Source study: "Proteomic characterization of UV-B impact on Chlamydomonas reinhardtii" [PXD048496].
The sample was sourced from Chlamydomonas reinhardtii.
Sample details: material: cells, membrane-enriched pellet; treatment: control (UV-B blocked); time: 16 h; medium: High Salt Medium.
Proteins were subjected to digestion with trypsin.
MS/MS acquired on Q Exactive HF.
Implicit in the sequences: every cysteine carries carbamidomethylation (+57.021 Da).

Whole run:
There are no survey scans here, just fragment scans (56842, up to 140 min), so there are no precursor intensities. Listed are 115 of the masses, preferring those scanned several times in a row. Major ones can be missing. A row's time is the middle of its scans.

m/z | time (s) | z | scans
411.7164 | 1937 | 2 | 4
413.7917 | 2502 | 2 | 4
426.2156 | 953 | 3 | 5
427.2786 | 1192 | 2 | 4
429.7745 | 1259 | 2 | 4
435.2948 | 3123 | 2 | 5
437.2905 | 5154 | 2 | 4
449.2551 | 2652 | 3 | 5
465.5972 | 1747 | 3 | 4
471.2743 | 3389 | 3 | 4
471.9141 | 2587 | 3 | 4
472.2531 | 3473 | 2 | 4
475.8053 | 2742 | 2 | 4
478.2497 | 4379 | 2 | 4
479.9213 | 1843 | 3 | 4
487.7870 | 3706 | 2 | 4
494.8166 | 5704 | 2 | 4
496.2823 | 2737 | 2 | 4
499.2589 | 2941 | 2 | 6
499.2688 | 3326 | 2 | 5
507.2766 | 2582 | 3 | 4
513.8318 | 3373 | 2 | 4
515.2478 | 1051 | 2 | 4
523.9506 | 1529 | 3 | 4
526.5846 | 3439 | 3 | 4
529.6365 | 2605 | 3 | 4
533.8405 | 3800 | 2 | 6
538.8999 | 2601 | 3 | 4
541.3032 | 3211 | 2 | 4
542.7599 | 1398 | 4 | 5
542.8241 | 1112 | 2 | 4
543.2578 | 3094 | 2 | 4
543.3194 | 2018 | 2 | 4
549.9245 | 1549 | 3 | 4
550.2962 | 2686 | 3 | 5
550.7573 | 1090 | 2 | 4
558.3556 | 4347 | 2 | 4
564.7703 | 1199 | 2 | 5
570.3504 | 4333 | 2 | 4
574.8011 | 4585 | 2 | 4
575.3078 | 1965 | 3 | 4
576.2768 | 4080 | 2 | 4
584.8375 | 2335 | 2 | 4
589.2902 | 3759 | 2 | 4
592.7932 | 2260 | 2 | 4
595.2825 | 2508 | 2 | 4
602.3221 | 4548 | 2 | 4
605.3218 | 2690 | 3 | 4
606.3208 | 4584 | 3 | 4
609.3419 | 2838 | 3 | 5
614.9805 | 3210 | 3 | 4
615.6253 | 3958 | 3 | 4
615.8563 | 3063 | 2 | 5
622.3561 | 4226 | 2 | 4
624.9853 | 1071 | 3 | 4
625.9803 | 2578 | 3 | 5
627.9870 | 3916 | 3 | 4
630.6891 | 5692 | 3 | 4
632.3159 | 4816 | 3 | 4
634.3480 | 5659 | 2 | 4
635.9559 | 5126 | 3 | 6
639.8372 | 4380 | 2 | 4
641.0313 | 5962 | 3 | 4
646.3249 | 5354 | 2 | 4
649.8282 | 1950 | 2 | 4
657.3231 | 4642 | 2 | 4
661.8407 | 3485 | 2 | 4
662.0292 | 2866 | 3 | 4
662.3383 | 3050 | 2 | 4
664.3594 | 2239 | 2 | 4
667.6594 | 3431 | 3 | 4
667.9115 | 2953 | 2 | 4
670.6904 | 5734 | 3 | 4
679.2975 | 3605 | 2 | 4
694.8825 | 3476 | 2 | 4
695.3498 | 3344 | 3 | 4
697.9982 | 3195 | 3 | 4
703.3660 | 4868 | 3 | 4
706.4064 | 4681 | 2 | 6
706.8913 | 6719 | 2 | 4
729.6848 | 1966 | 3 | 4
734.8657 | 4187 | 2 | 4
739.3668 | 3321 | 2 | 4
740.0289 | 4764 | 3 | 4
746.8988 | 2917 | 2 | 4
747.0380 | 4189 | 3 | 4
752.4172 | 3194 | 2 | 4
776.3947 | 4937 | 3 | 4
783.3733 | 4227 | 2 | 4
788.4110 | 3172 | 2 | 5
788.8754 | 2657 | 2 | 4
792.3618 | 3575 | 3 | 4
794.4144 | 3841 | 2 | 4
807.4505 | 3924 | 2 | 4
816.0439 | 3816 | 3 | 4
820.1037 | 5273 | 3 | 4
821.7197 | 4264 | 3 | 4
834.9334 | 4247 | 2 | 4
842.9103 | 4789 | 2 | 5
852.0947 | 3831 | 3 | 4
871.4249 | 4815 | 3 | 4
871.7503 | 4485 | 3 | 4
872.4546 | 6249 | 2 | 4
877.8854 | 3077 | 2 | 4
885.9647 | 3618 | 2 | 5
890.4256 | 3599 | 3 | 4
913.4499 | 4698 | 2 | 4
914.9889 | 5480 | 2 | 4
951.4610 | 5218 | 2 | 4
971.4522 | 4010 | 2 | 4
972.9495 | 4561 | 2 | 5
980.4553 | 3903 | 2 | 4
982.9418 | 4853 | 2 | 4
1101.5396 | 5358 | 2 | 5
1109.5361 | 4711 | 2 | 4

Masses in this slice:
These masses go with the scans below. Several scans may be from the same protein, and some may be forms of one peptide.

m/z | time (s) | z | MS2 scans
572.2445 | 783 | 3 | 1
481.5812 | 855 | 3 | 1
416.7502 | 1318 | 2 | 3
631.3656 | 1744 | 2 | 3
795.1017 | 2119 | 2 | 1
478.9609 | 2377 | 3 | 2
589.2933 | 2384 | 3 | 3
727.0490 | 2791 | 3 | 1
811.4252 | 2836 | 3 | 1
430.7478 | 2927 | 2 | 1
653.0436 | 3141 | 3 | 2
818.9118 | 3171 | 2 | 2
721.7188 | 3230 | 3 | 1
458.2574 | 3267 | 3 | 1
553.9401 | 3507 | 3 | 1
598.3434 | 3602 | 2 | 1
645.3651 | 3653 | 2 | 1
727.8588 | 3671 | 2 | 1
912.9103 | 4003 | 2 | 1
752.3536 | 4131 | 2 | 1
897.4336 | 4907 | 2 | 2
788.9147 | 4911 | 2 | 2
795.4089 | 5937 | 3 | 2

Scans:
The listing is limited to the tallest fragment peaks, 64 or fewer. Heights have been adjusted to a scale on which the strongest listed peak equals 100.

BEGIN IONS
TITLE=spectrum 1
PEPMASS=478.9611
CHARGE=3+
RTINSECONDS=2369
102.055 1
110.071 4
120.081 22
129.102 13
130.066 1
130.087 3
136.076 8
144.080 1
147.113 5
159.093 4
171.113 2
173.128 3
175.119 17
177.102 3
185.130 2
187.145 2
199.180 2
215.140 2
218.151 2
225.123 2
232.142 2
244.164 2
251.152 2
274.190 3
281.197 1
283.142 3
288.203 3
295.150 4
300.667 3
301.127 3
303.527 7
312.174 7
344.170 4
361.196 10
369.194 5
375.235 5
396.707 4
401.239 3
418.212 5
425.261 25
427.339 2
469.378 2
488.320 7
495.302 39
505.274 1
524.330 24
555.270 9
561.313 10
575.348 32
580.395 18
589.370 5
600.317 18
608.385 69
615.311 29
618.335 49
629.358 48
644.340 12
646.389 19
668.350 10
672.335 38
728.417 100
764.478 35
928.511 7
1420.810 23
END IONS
Proposed sequence: AARPVLVGFVLHR
Assignment confidence: 0.99
Next best: nothing close
From: Uncharacterized protein (CHLRE_12g532100v5, A0A2K3D4W3)
Assignments: 110.071 imm. H, 120.081 imm. F, 175.119 y1, 295.150 y2-17, 312.174 y2, 425.261 y3, 495.302 b5, 524.330 y4, 580.395 a6, 608.385 b6, 728.417 y6, 764.478 b8

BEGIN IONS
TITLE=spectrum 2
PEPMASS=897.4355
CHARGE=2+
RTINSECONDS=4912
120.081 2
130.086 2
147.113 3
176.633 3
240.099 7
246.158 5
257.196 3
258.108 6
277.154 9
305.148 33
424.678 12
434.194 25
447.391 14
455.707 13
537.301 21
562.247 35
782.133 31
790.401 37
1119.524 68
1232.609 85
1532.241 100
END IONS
Proposed sequence: (+27.99)-YIEQLVDADEKWEK
Assignment confidence: 0.40
Next best: nothing close
From: acetyl-CoA carboxytransferase (CHLRE_12g519100v5, A8J646), if the peptide is right
Assignments: 130.086 y1-17, 147.113 y1, 258.108 int. EQ, 277.154 a2, 305.148 b2, 434.194 b3, 562.247 b4, 1119.524 y9, 1232.609 y10

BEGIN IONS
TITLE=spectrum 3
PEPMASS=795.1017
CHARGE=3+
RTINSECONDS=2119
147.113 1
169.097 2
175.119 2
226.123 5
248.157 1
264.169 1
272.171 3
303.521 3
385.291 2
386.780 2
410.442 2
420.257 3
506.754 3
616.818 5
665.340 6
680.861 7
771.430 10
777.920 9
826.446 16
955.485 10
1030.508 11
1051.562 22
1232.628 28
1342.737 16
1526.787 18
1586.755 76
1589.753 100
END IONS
Proposed sequence: APLPPQQPPPKPSNYAQAAAALR
Assignment confidence: 0.90
Next best: nothing close
From: DFDF domain-containing protein (CHLRE_08g378000v5, A0A2K3DHU8)
Assignments: 169.097 b2, 175.119 y1, 264.169 b3-18, 420.257 int. PPPK, 616.818 y12^2, 680.861 y13^2, 777.920 y15^2, 826.446 y16^2, 1051.562 y20^2, 1232.628 y12, 1342.737 y13-18

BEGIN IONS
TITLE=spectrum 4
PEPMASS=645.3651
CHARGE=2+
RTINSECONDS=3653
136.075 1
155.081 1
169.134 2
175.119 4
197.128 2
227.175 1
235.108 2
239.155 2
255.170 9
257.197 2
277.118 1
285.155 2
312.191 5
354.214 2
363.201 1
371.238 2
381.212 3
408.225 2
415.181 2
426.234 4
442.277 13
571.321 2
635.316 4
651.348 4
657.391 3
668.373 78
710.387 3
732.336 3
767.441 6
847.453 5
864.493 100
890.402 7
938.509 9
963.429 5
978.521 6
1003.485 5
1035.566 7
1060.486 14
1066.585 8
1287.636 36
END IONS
Proposed sequence: (+27.99)-LLGNPVPEAPVR
Assignment confidence: 0.90
Next best: nothing close
From: TPM domain-containing protein (CHLRE_03g182150v5, A8JH60)
Assignments: 169.134 int. PV-28, 175.119 y1, 197.128 int. PV, 227.175 a2, 255.170 b2, 285.155 int. LGN, 312.191 b3, 354.214 y3-17, 371.238 y3, 408.225 b4-18, 426.234 b4, 442.277 y4, 571.321 y5, 651.348 y6-17, 668.373 y6, 767.441 y7, 864.493 y8, 1035.566 y10

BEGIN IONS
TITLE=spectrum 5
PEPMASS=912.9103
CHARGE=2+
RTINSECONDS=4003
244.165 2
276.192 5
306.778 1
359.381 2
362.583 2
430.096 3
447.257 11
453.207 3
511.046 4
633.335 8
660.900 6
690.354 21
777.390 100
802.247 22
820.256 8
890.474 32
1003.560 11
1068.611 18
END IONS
Proposed sequence: no peptide assigned

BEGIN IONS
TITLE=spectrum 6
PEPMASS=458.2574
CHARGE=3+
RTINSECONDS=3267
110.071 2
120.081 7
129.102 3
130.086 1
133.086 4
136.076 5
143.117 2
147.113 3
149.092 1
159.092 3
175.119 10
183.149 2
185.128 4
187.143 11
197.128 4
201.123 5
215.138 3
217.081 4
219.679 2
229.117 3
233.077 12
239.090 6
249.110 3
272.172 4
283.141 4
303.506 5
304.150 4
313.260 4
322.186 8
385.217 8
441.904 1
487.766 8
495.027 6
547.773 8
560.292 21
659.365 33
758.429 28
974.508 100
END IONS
Proposed sequence: LATLSEVVTHFR
Assignment confidence: 0.99
Next best: nothing close
From: Uncharacterized protein (CHLRE_16g675400v5, A0A2K3CVF7)
Assignments: 110.071 imm. H, 120.081 imm. F, 175.119 y1, 185.128 b2, 187.143 int. TL-28, 197.128 int. TL-18, 201.123 int. LS, 215.138 int. TL, 217.081 int. SE, 229.117 int. EV, 322.186 y2, 560.292 y4, 659.365 y5, 758.429 y6, 974.508 y8

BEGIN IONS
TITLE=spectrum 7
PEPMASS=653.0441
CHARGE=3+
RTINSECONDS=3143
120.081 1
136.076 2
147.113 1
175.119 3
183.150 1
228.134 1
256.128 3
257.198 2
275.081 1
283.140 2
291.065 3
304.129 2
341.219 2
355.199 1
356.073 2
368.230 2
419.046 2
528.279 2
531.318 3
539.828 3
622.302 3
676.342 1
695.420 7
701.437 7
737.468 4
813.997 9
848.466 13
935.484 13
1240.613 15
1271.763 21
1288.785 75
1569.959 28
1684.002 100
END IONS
Proposed sequence: LCGGPAIPLPIGRPVAAAAR
Assignment confidence: 0.90
Next best: nothing close
From: L-ascorbate peroxidase (CHLRE_06g285150v5, A0A2K3DPX4)
Assignments: 175.119 y1, 275.081 int. CGG, 283.140 int. GGPA, 531.318 y11-17^2, 539.828 y11^2, 701.437 y14^2, 813.997 y17^2, 1271.763 y13-17, 1288.785 y13, 1569.959 y16, 1684.002 y18

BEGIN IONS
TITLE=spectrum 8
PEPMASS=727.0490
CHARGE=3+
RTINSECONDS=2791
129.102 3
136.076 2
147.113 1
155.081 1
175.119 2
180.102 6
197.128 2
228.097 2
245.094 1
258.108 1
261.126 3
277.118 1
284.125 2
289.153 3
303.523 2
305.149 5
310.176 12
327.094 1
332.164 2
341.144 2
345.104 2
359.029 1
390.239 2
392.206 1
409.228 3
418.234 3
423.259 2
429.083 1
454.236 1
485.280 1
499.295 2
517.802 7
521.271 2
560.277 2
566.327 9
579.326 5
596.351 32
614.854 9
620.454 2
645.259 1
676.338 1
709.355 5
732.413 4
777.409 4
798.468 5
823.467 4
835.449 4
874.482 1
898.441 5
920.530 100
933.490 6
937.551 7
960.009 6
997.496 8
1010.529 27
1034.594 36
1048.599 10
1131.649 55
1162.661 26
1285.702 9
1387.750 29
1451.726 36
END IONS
Proposed sequence: LM(+15.99)AEGAEWLNKPVQPPGLGR
Assignment confidence: 0.90
Next best: nothing close
From: acetyl-CoA carboxytransferase (CHLRE_12g519100v5, A8J646)
Assignments: 175.119 y1, 197.128 b2-64, 258.108 int. AEG, 261.126 b2, 332.164 b3, 499.295 y5, 579.326 y6-17, 596.351 y6, 823.467 y8, 920.530 y9, 960.009 y18^2, 1162.661 y11

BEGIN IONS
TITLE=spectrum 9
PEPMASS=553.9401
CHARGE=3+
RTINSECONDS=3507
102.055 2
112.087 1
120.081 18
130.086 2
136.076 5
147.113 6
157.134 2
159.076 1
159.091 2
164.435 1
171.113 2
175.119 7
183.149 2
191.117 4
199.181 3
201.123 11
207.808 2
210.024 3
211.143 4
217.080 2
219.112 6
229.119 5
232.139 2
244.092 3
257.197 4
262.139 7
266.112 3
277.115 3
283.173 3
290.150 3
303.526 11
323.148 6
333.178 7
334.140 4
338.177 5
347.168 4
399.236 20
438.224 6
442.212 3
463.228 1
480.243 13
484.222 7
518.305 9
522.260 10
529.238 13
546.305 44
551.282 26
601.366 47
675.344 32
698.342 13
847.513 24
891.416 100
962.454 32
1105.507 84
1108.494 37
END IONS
Proposed sequence: RLEFETDAFAFADK
Assignment confidence: 0.99
Next best: nothing close
From: TPM domain-containing protein (CHLRE_03g182150v5, A8JH60)
Assignments: 102.055 imm. E, 112.087 imm. R-17, 120.081 imm. F, 130.086 y1-17, 147.113 y1, 191.117 b3-18^2, 217.080 int. TD, 219.112 int. AF, 262.139 y2, 290.150 int. AFA, 333.178 y3, 334.140 int. DAF, 338.177 b5^2, 399.236 b3, 480.243 y4, 484.222 y9-18^2, 518.305 a4, 546.305 b4, 551.282 y5, 675.344 b5, 698.342 y6, 891.416 b7, 962.454 b8

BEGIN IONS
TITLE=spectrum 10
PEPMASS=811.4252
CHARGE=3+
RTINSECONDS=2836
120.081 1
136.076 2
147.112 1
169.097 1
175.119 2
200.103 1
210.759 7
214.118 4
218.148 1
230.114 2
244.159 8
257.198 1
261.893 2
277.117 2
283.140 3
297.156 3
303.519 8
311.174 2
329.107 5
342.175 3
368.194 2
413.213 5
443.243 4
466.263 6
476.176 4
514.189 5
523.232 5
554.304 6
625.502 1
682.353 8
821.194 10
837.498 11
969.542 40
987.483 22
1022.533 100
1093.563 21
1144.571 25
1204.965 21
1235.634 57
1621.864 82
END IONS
Proposed sequence: AAAAGAAATAAAAASVAAAPTAAEVAHAR
Assignment confidence: 0.90
Next best: nothing close
From: STAS domain-containing protein (CHLRE_09g401293v5, A0A2K3DF23)
Assignments: 169.097 int. AP, 175.119 y1, 200.103 int. AAG, 214.118 b3, 230.114 int. AAS, 342.175 b5, 368.194 y7-18^2, 413.213 b6, 682.353 y6, 1022.533 y10, 1093.563 y11, 1235.634 y13

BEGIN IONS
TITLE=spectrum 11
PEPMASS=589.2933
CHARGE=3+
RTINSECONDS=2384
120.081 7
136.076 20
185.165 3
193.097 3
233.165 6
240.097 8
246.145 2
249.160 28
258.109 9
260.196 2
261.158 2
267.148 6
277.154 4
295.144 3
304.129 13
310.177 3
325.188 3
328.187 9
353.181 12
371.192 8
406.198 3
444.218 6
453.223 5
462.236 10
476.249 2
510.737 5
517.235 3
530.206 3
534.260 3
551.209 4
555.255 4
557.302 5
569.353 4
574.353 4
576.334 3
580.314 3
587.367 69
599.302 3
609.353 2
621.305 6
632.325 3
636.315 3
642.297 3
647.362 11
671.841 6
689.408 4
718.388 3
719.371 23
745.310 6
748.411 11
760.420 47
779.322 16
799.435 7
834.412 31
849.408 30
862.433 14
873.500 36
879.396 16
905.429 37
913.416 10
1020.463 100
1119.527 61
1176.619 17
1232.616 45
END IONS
Proposed sequence: YIEQLVDADEKWEK
Assignment confidence: 0.99
Next best: nothing close
From: acetyl-CoA carboxytransferase (CHLRE_12g519100v5, A8J646)
Assignments: 136.076 imm. Y, 240.097 int. EQ-18, 249.160 a2, 258.109 int. EQ, 277.154 b2, 328.187 int. LVD, 353.181 int. IEQ-18, 371.192 int. IEQ, 406.198 b3, 444.218 y3-18, 453.223 y7^2, 462.236 y3, 510.737 y8^2, 517.235 b4-17, 534.260 b4, 671.841 y11-18^2, 719.371 y5, 834.412 y6, 905.429 y7, 1020.463 y8, 1119.527 y9, 1232.616 y10

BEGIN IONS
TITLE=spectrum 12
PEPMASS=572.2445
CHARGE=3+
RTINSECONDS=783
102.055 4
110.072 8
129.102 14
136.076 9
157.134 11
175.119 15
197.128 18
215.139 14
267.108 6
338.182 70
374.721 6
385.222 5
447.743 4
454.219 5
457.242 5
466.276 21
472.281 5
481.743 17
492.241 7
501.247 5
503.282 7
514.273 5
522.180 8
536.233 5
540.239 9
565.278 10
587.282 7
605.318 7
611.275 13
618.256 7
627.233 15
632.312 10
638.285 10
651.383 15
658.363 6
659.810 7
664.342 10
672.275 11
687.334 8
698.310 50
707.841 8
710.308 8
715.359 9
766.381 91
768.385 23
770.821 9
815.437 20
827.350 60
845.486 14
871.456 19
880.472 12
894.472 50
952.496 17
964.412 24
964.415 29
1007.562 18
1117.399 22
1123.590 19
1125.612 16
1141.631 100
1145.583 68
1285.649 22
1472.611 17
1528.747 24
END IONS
Proposed sequence: EIESYEHESASDYR
Assignment confidence: 0.99
Next best: nothing close
From: Golgi apparatus protein 1 (CHLRE_12g503500v5, A0A2K3D338)
Assignments: 102.055 a1, 110.072 imm. H, 136.076 imm. Y, 175.119 y1, 215.139 a2, 338.182 y2, 540.239 y4, 611.275 y5, 672.275 y11^2, 698.310 y6, 770.821 b13^2, 827.350 y7, 964.412 y8, 1472.611 y12

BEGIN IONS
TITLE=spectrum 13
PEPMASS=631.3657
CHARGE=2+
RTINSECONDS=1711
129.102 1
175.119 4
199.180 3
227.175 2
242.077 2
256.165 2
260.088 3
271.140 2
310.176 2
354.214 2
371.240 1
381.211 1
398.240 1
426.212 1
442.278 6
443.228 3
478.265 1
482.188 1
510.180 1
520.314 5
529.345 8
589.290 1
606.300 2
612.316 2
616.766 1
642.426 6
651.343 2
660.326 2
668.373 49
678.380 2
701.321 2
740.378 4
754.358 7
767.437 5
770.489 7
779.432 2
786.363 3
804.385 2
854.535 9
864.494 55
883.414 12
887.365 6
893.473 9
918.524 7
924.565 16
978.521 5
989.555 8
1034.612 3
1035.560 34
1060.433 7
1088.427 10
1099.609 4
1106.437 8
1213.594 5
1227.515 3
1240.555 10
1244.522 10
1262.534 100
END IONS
Compared with scan 4, this peptide measures about 28.00 Da lighter. Recurring here: scan 4's y1, y3, y4, y6, y7, y8 and y10. Moved by the same mass: scan 4's b2 to 227.175, b4 to 398.240.
Proposed sequence: LLGNPVPEAPVR
Assignment confidence: 0.99
Next best: nothing close
From: TPM domain-containing protein (CHLRE_03g182150v5, A8JH60)
Assignments: 175.119 y1, 199.180 a2, 227.175 b2, 354.214 y3-17, 371.240 y3, 381.211 b4-17, 398.240 b4, 442.278 y4, 478.265 b5-17, 651.343 y6-17, 668.373 y6, 767.437 y7, 864.494 y8, 1035.560 y10
Apparently also in the isolation window: GVVLNTASPIYK [z=2] - 256.165 b3, 310.176 y2, 520.314 y4, 678.380 y6, 779.432 y7, 893.473 y8

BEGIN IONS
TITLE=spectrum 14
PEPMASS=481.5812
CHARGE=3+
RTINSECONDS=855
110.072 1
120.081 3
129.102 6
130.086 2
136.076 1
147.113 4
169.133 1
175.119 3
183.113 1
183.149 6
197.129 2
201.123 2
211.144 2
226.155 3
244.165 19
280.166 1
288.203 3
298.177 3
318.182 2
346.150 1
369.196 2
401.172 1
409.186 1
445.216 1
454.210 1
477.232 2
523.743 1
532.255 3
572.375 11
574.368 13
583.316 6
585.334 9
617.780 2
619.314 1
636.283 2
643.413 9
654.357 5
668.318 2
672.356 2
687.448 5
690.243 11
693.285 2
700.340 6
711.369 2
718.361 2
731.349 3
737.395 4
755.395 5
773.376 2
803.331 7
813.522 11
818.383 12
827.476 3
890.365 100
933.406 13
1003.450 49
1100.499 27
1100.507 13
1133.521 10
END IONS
Proposed sequence: VPISICEERDPK
Assignment confidence: 0.90
Next best: nothing close
From: Adenylyl-sulfate kinase (EZY13, A2PZC4)
Assignments: 129.102 y1-18, 130.086 y1-17, 147.113 y1, 169.133 a2, 197.129 b2, 226.155 y2-18, 244.165 y2, 523.743 y8^2, 773.376 y6, 933.406 y7, 1133.521 y9

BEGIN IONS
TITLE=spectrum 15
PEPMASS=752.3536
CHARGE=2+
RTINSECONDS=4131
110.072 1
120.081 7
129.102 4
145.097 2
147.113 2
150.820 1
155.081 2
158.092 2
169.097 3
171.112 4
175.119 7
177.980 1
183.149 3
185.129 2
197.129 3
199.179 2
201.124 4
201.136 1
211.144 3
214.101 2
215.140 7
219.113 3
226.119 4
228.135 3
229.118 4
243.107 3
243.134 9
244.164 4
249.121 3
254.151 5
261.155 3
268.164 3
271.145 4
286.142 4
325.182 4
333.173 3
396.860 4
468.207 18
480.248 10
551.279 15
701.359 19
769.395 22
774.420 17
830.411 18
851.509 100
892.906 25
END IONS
Against scan 9, the neutral mass is about 156.11 Da lighter. Recurring here: that scan's y1, y3, y4 and y5. Moved by the same mass: that scan's b3 to 243.134 (b2 here).
Proposed sequence: LEFETDAFAFADK
Assignment confidence: 0.99
Next best: nothing close
From: TPM domain-containing protein (CHLRE_03g182150v5, A8JH60)
Assignments: 120.081 imm. F, 129.102 y1-18, 147.113 y1, 215.140 a2, 243.134 b2, 333.173 y3, 480.248 y4, 551.279 y5, 769.395 y7

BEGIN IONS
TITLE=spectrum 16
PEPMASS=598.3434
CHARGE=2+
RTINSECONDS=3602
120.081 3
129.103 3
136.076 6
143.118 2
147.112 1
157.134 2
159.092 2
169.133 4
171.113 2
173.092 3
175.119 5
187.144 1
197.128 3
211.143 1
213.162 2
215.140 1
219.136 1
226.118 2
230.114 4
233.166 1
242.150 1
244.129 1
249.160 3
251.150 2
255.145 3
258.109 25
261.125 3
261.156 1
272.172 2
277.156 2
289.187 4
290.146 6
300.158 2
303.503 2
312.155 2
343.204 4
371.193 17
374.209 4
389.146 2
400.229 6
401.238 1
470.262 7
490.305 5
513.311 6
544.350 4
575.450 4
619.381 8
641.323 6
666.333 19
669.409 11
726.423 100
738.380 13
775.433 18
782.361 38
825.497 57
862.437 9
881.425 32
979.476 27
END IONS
Proposed sequence: (+27.99)-TGALVGGVLGAPR
Assignment confidence: 0.85
Next best: nothing close
From: Uncharacterized protein (CHLRE_12g532100v5, A0A2K3D4W3)
Assignments: 143.118 int. LG-28, 171.113 int. LG, 175.119 y1, 213.162 int. LV, 226.118 int. GAP, 230.114 a3, 242.150 int. GAL, 255.145 y2-17, 258.109 b3, 272.172 y2, 343.204 y3, 371.193 b4, 400.229 y4, 470.262 b5, 513.311 y5, 669.409 y7, 726.423 y8, 825.497 y9

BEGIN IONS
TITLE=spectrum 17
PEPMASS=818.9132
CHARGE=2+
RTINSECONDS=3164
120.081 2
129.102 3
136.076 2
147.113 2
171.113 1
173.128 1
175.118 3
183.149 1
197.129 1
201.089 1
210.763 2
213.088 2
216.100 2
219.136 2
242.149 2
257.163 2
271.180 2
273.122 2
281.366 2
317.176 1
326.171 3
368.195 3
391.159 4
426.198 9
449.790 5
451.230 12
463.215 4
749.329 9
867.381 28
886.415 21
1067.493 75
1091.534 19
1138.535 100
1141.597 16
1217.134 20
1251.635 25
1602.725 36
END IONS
Proposed sequence: IGSQIASLAETDFER
Assignment confidence: 0.99
Next best: nothing close
From: Uncharacterized protein (CHLRE_10g443350v5, A0A2K3DAN2)
Assignments: 120.081 imm. F, 171.113 b2, 175.118 y1, 242.149 int. QI, 368.195 b4-18, 451.230 y3, 867.381 y7, 1067.493 y9, 1138.535 y10, 1251.635 y11

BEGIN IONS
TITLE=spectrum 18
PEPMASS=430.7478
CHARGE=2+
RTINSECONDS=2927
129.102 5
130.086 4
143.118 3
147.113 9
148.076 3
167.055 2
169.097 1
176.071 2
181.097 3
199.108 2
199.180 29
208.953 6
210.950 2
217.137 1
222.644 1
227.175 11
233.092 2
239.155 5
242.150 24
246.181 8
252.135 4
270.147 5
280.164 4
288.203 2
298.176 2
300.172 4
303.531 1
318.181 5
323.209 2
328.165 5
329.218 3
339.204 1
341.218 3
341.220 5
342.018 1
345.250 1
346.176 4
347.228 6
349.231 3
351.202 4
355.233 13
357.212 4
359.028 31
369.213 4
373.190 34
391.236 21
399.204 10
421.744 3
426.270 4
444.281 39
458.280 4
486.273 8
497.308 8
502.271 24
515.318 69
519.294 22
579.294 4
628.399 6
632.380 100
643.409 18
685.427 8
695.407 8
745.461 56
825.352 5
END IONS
Proposed sequence: (+27.99)-FGLAPTVK
Assignment confidence: 0.85
Next best: nothing close
From: Photosystem I reaction center subunit psaK, chloroplastic (PSAK, P14225)
Assignments: 129.102 y1-18, 130.086 y1-17, 147.113 y1, 148.076 a1, 176.071 b1, 222.644 y4^2, 233.092 b2, 242.150 int. GLA, 246.181 y2, 252.135 int. APT-18, 270.147 int. APT, 280.164 int. PTV-18, 298.176 int. PTV, 318.181 a3, 328.165 b3-18, 329.218 y3-18, 339.204 int. GLAP, 346.176 b3, 347.228 y3, 369.213 int. APTV, 399.204 b4-18, 421.744 p-18^2, 426.270 y4-18, 444.281 y4, 497.308 y5-18, 515.318 y5, 628.399 y6, 685.427 y7

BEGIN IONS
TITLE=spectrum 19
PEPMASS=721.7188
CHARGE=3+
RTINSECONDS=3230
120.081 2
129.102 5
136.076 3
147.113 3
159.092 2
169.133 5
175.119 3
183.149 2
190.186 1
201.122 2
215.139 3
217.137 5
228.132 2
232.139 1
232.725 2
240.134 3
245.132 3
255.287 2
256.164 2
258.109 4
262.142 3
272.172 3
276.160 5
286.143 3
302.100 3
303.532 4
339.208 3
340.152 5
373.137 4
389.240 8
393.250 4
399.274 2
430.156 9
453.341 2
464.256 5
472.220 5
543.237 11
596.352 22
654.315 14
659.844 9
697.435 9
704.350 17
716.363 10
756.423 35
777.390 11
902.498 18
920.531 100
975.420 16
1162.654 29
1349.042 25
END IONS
Compared with scan 8, the neutral mass is about 15.99 Da lighter. The peaks in common include that scan's y1, y6 and y9. Shifted by that mass: that scan's b2 to 245.132.
Proposed sequence: LMAEGAEWLNKPVQPPGLGR
Assignment confidence: 0.90
Next best: nothing close
From: acetyl-CoA carboxytransferase (CHLRE_12g519100v5, A8J646)
Assignments: 159.092 imm. W, 175.119 y1, 217.137 a2, 228.132 int. GLG, 232.139 y2, 245.132 b2, 258.109 int. AEG, 596.352 y6, 920.531 y9

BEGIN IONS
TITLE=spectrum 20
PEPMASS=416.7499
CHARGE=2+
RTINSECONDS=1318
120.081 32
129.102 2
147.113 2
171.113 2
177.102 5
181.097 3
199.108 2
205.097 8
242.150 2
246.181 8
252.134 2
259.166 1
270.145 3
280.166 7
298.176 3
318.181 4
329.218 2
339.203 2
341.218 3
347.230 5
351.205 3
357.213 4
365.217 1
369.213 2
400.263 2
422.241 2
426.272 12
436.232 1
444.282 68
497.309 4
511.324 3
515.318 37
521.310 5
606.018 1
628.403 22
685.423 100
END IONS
Compared with scan 18, this peptide measures about 28.00 Da lighter. Recurring here: that scan's y1, y2, y3, y4, y5, y6 and y7. Shifted by that mass: that scan's b2 to 205.097, b3 to 318.181.
Proposed sequence: FGLAPTVK
Assignment confidence: 0.99
Next best: nothing close
From: Photosystem I reaction center subunit psaK, chloroplastic (PSAK, P14225)
Assignments: 120.081 imm. F, 129.102 y1-18, 147.113 y1, 171.113 int. GL, 177.102 a2, 181.097 int. PT-18, 199.108 int. PT, 205.097 b2, 242.150 int. GLA, 246.181 y2, 252.134 int. APT-18, 270.145 int. APT, 280.166 int. PTV-18, 298.176 int. PTV, 318.181 b3, 329.218 y3-18, 339.203 int. GLAP, 347.230 y3, 369.213 int. APTV, 426.272 y4-18, 444.282 y4, 497.309 y5-18, 515.318 y5, 628.403 y6, 685.423 y7

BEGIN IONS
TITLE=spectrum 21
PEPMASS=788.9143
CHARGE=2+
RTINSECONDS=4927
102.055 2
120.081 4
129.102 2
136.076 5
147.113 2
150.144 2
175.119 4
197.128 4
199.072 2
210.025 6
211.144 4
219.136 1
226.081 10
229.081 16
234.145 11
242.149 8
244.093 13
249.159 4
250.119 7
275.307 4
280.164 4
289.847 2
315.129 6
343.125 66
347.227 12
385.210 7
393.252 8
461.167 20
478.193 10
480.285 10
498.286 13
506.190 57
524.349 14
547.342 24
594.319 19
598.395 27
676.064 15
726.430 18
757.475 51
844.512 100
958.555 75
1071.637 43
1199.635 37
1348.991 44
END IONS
Proposed sequence: (+42.01)-GENYLNSPISLISK
Assignment confidence: 0.99
Next best: nothing close
From: DFDF domain-containing protein (CHLRE_08g378000v5, A0A2K3DHU8)
Assignments: 102.055 imm. E, 129.102 y1-18, 136.076 imm. Y, 147.113 y1, 211.144 int. PI, 226.081 int. EN-18, 229.081 b2, 234.145 y2, 244.093 int. EN, 315.129 a3, 343.125 b3, 347.227 y3, 385.210 int. SPIS, 478.193 a4, 506.190 b4, 547.342 y5, 757.475 y7, 844.512 y8, 958.555 y9, 1071.637 y10

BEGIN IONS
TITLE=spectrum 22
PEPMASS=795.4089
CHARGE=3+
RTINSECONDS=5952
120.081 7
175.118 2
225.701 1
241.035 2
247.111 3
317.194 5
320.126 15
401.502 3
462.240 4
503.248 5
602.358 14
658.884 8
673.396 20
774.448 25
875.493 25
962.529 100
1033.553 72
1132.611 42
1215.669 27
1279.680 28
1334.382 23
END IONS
Proposed sequence: DGFIGSSTNLIM(+15.99)VASTTATLAAAR
Assignment confidence: 0.90
Next best: nothing close
From: Photosystem I reaction center subunit psaK, chloroplastic (PSAK, P14225)
Assignments: 120.081 imm. F, 175.118 y1, 247.111 int. M(+15.99)V, 317.194 y3, 320.126 b3, 602.358 y6, 673.396 y7, 774.448 y8, 875.493 y9, 962.529 y10, 1033.553 y11, 1132.611 y12, 1215.669 y13-64, 1279.680 y13

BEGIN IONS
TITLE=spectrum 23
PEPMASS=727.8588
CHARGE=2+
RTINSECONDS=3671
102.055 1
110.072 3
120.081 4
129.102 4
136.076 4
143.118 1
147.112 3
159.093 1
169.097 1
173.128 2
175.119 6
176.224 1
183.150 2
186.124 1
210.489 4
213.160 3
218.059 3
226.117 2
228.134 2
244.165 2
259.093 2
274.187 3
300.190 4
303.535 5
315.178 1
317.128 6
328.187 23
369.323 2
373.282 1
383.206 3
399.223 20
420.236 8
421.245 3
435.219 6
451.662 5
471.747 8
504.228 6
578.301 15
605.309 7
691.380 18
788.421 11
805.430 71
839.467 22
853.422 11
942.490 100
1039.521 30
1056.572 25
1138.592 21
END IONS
Proposed sequence: GCVVWFTGLSGSGK
Assignment confidence: 0.90
Next best: nothing close
From: Adenylyl-sulfate kinase (EZY13, A2PZC4)
Assignments: 120.081 imm. F, 129.102 y1-18, 147.112 y1, 159.093 imm. W, 186.124 y2-18, 218.059 b2, 317.128 b3, 435.219 y5, 1039.521 y10, 1138.592 y11

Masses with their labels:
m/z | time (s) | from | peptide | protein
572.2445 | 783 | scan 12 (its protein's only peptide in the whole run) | EIESYEHESASDYR | Golgi apparatus protein 1 (A0A2K3D338) (rests on one peptide)
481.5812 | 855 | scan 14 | VPISICEERDPK | EZY13
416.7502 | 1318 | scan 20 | FGLAPTVK | PSAK
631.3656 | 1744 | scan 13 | LLGNPVPEAPVR | TPM domain-containing protein (A8JH60)
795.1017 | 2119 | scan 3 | APLPPQQPPPKPSNYAQAAAALR | DFDF domain-containing protein (A0A2K3DHU8)
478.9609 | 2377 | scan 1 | AARPVLVGFVLHR | Uncharacterized protein (A0A2K3D4W3)
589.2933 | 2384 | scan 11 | YIEQLVDADEKWEK | acetyl-CoA carboxytransferase (A8J646)
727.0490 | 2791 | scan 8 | LM(+15.99)AEGAEWLNKPVQPPGLGR | acetyl-CoA carboxytransferase (A8J646)
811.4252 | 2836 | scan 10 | AAAAGAAATAAAAASVAAAPTAAEVAHAR | STAS domain-containing protein (A0A2K3DF23)
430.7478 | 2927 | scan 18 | (+27.99)-FGLAPTVK | PSAK
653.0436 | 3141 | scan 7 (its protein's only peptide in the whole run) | LCGGPAIPLPIGRPVAAAAR | L-ascorbate peroxidase (A0A2K3DPX4) (rests on one peptide)
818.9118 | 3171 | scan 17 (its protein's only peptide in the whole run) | IGSQIASLAETDFER | Uncharacterized protein (A0A2K3DAN2) (rests on one peptide)
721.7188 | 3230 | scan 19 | LMAEGAEWLNKPVQPPGLGR | acetyl-CoA carboxytransferase (A8J646)
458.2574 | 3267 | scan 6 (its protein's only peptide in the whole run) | LATLSEVVTHFR | Uncharacterized protein (A0A2K3CVF7) (rests on one peptide)
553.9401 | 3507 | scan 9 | RLEFETDAFAFADK | TPM domain-containing protein (A8JH60)
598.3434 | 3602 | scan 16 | (+27.99)-TGALVGGVLGAPR | Uncharacterized protein (A0A2K3D4W3)
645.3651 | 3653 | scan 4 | (+27.99)-LLGNPVPEAPVR | TPM domain-containing protein (A8JH60)
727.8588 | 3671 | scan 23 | GCVVWFTGLSGSGK | EZY13
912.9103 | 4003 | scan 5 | unassigned | -
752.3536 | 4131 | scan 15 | LEFETDAFAFADK | TPM domain-containing protein (A8JH60)
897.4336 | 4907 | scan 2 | (+27.99)-YIEQLVDADEKWEK (only a guess) | acetyl-CoA carboxytransferase (A8J646), if the peptide is right
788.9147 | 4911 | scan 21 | (+42.01)-GENYLNSPISLISK | DFDF domain-containing protein (A0A2K3DHU8)
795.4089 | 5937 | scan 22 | DGFIGSSTNLIM(+15.99)VASTTATLAAAR | PSAK

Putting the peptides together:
- Scans 1 and 16: 2 peptides of Uncharacterized protein (CHLRE_12g532100v5, A0A2K3D4W3). These scans cover residues 209-221 and 259-271 of its 477 residues.
- Scans 3 and 21: 2 peptides of DFDF domain-containing protein (CHLRE_08g378000v5, A0A2K3DHU8). These scans cover residues 2-15 and 167-189 of its 423 residues.
- Scans 4, 9, 13 and 15: 3 peptides of TPM domain-containing protein (CHLRE_03g182150v5, A8JH60). These scans cover residues 115-128 and 204-215 of its 263 residues.
- Scans 8, 11 and 19: 2 peptides of acetyl-CoA carboxytransferase (CHLRE_12g519100v5, A8J646). These scans cover residues 422-455 of its 498 residues. Scan 2 may belong here too.
- Scans 14 and 23: 2 peptides of Adenylyl-sulfate kinase (EZY13, A2PZC4). These scans cover residues 62-75 and 168-179 of its 247 residues.
- Scans 18, 20 and 22: 2 peptides of Photosystem I reaction center subunit psaK, chloroplastic (PSAK, P14225). These scans cover residues 27-58 of its 113 residues.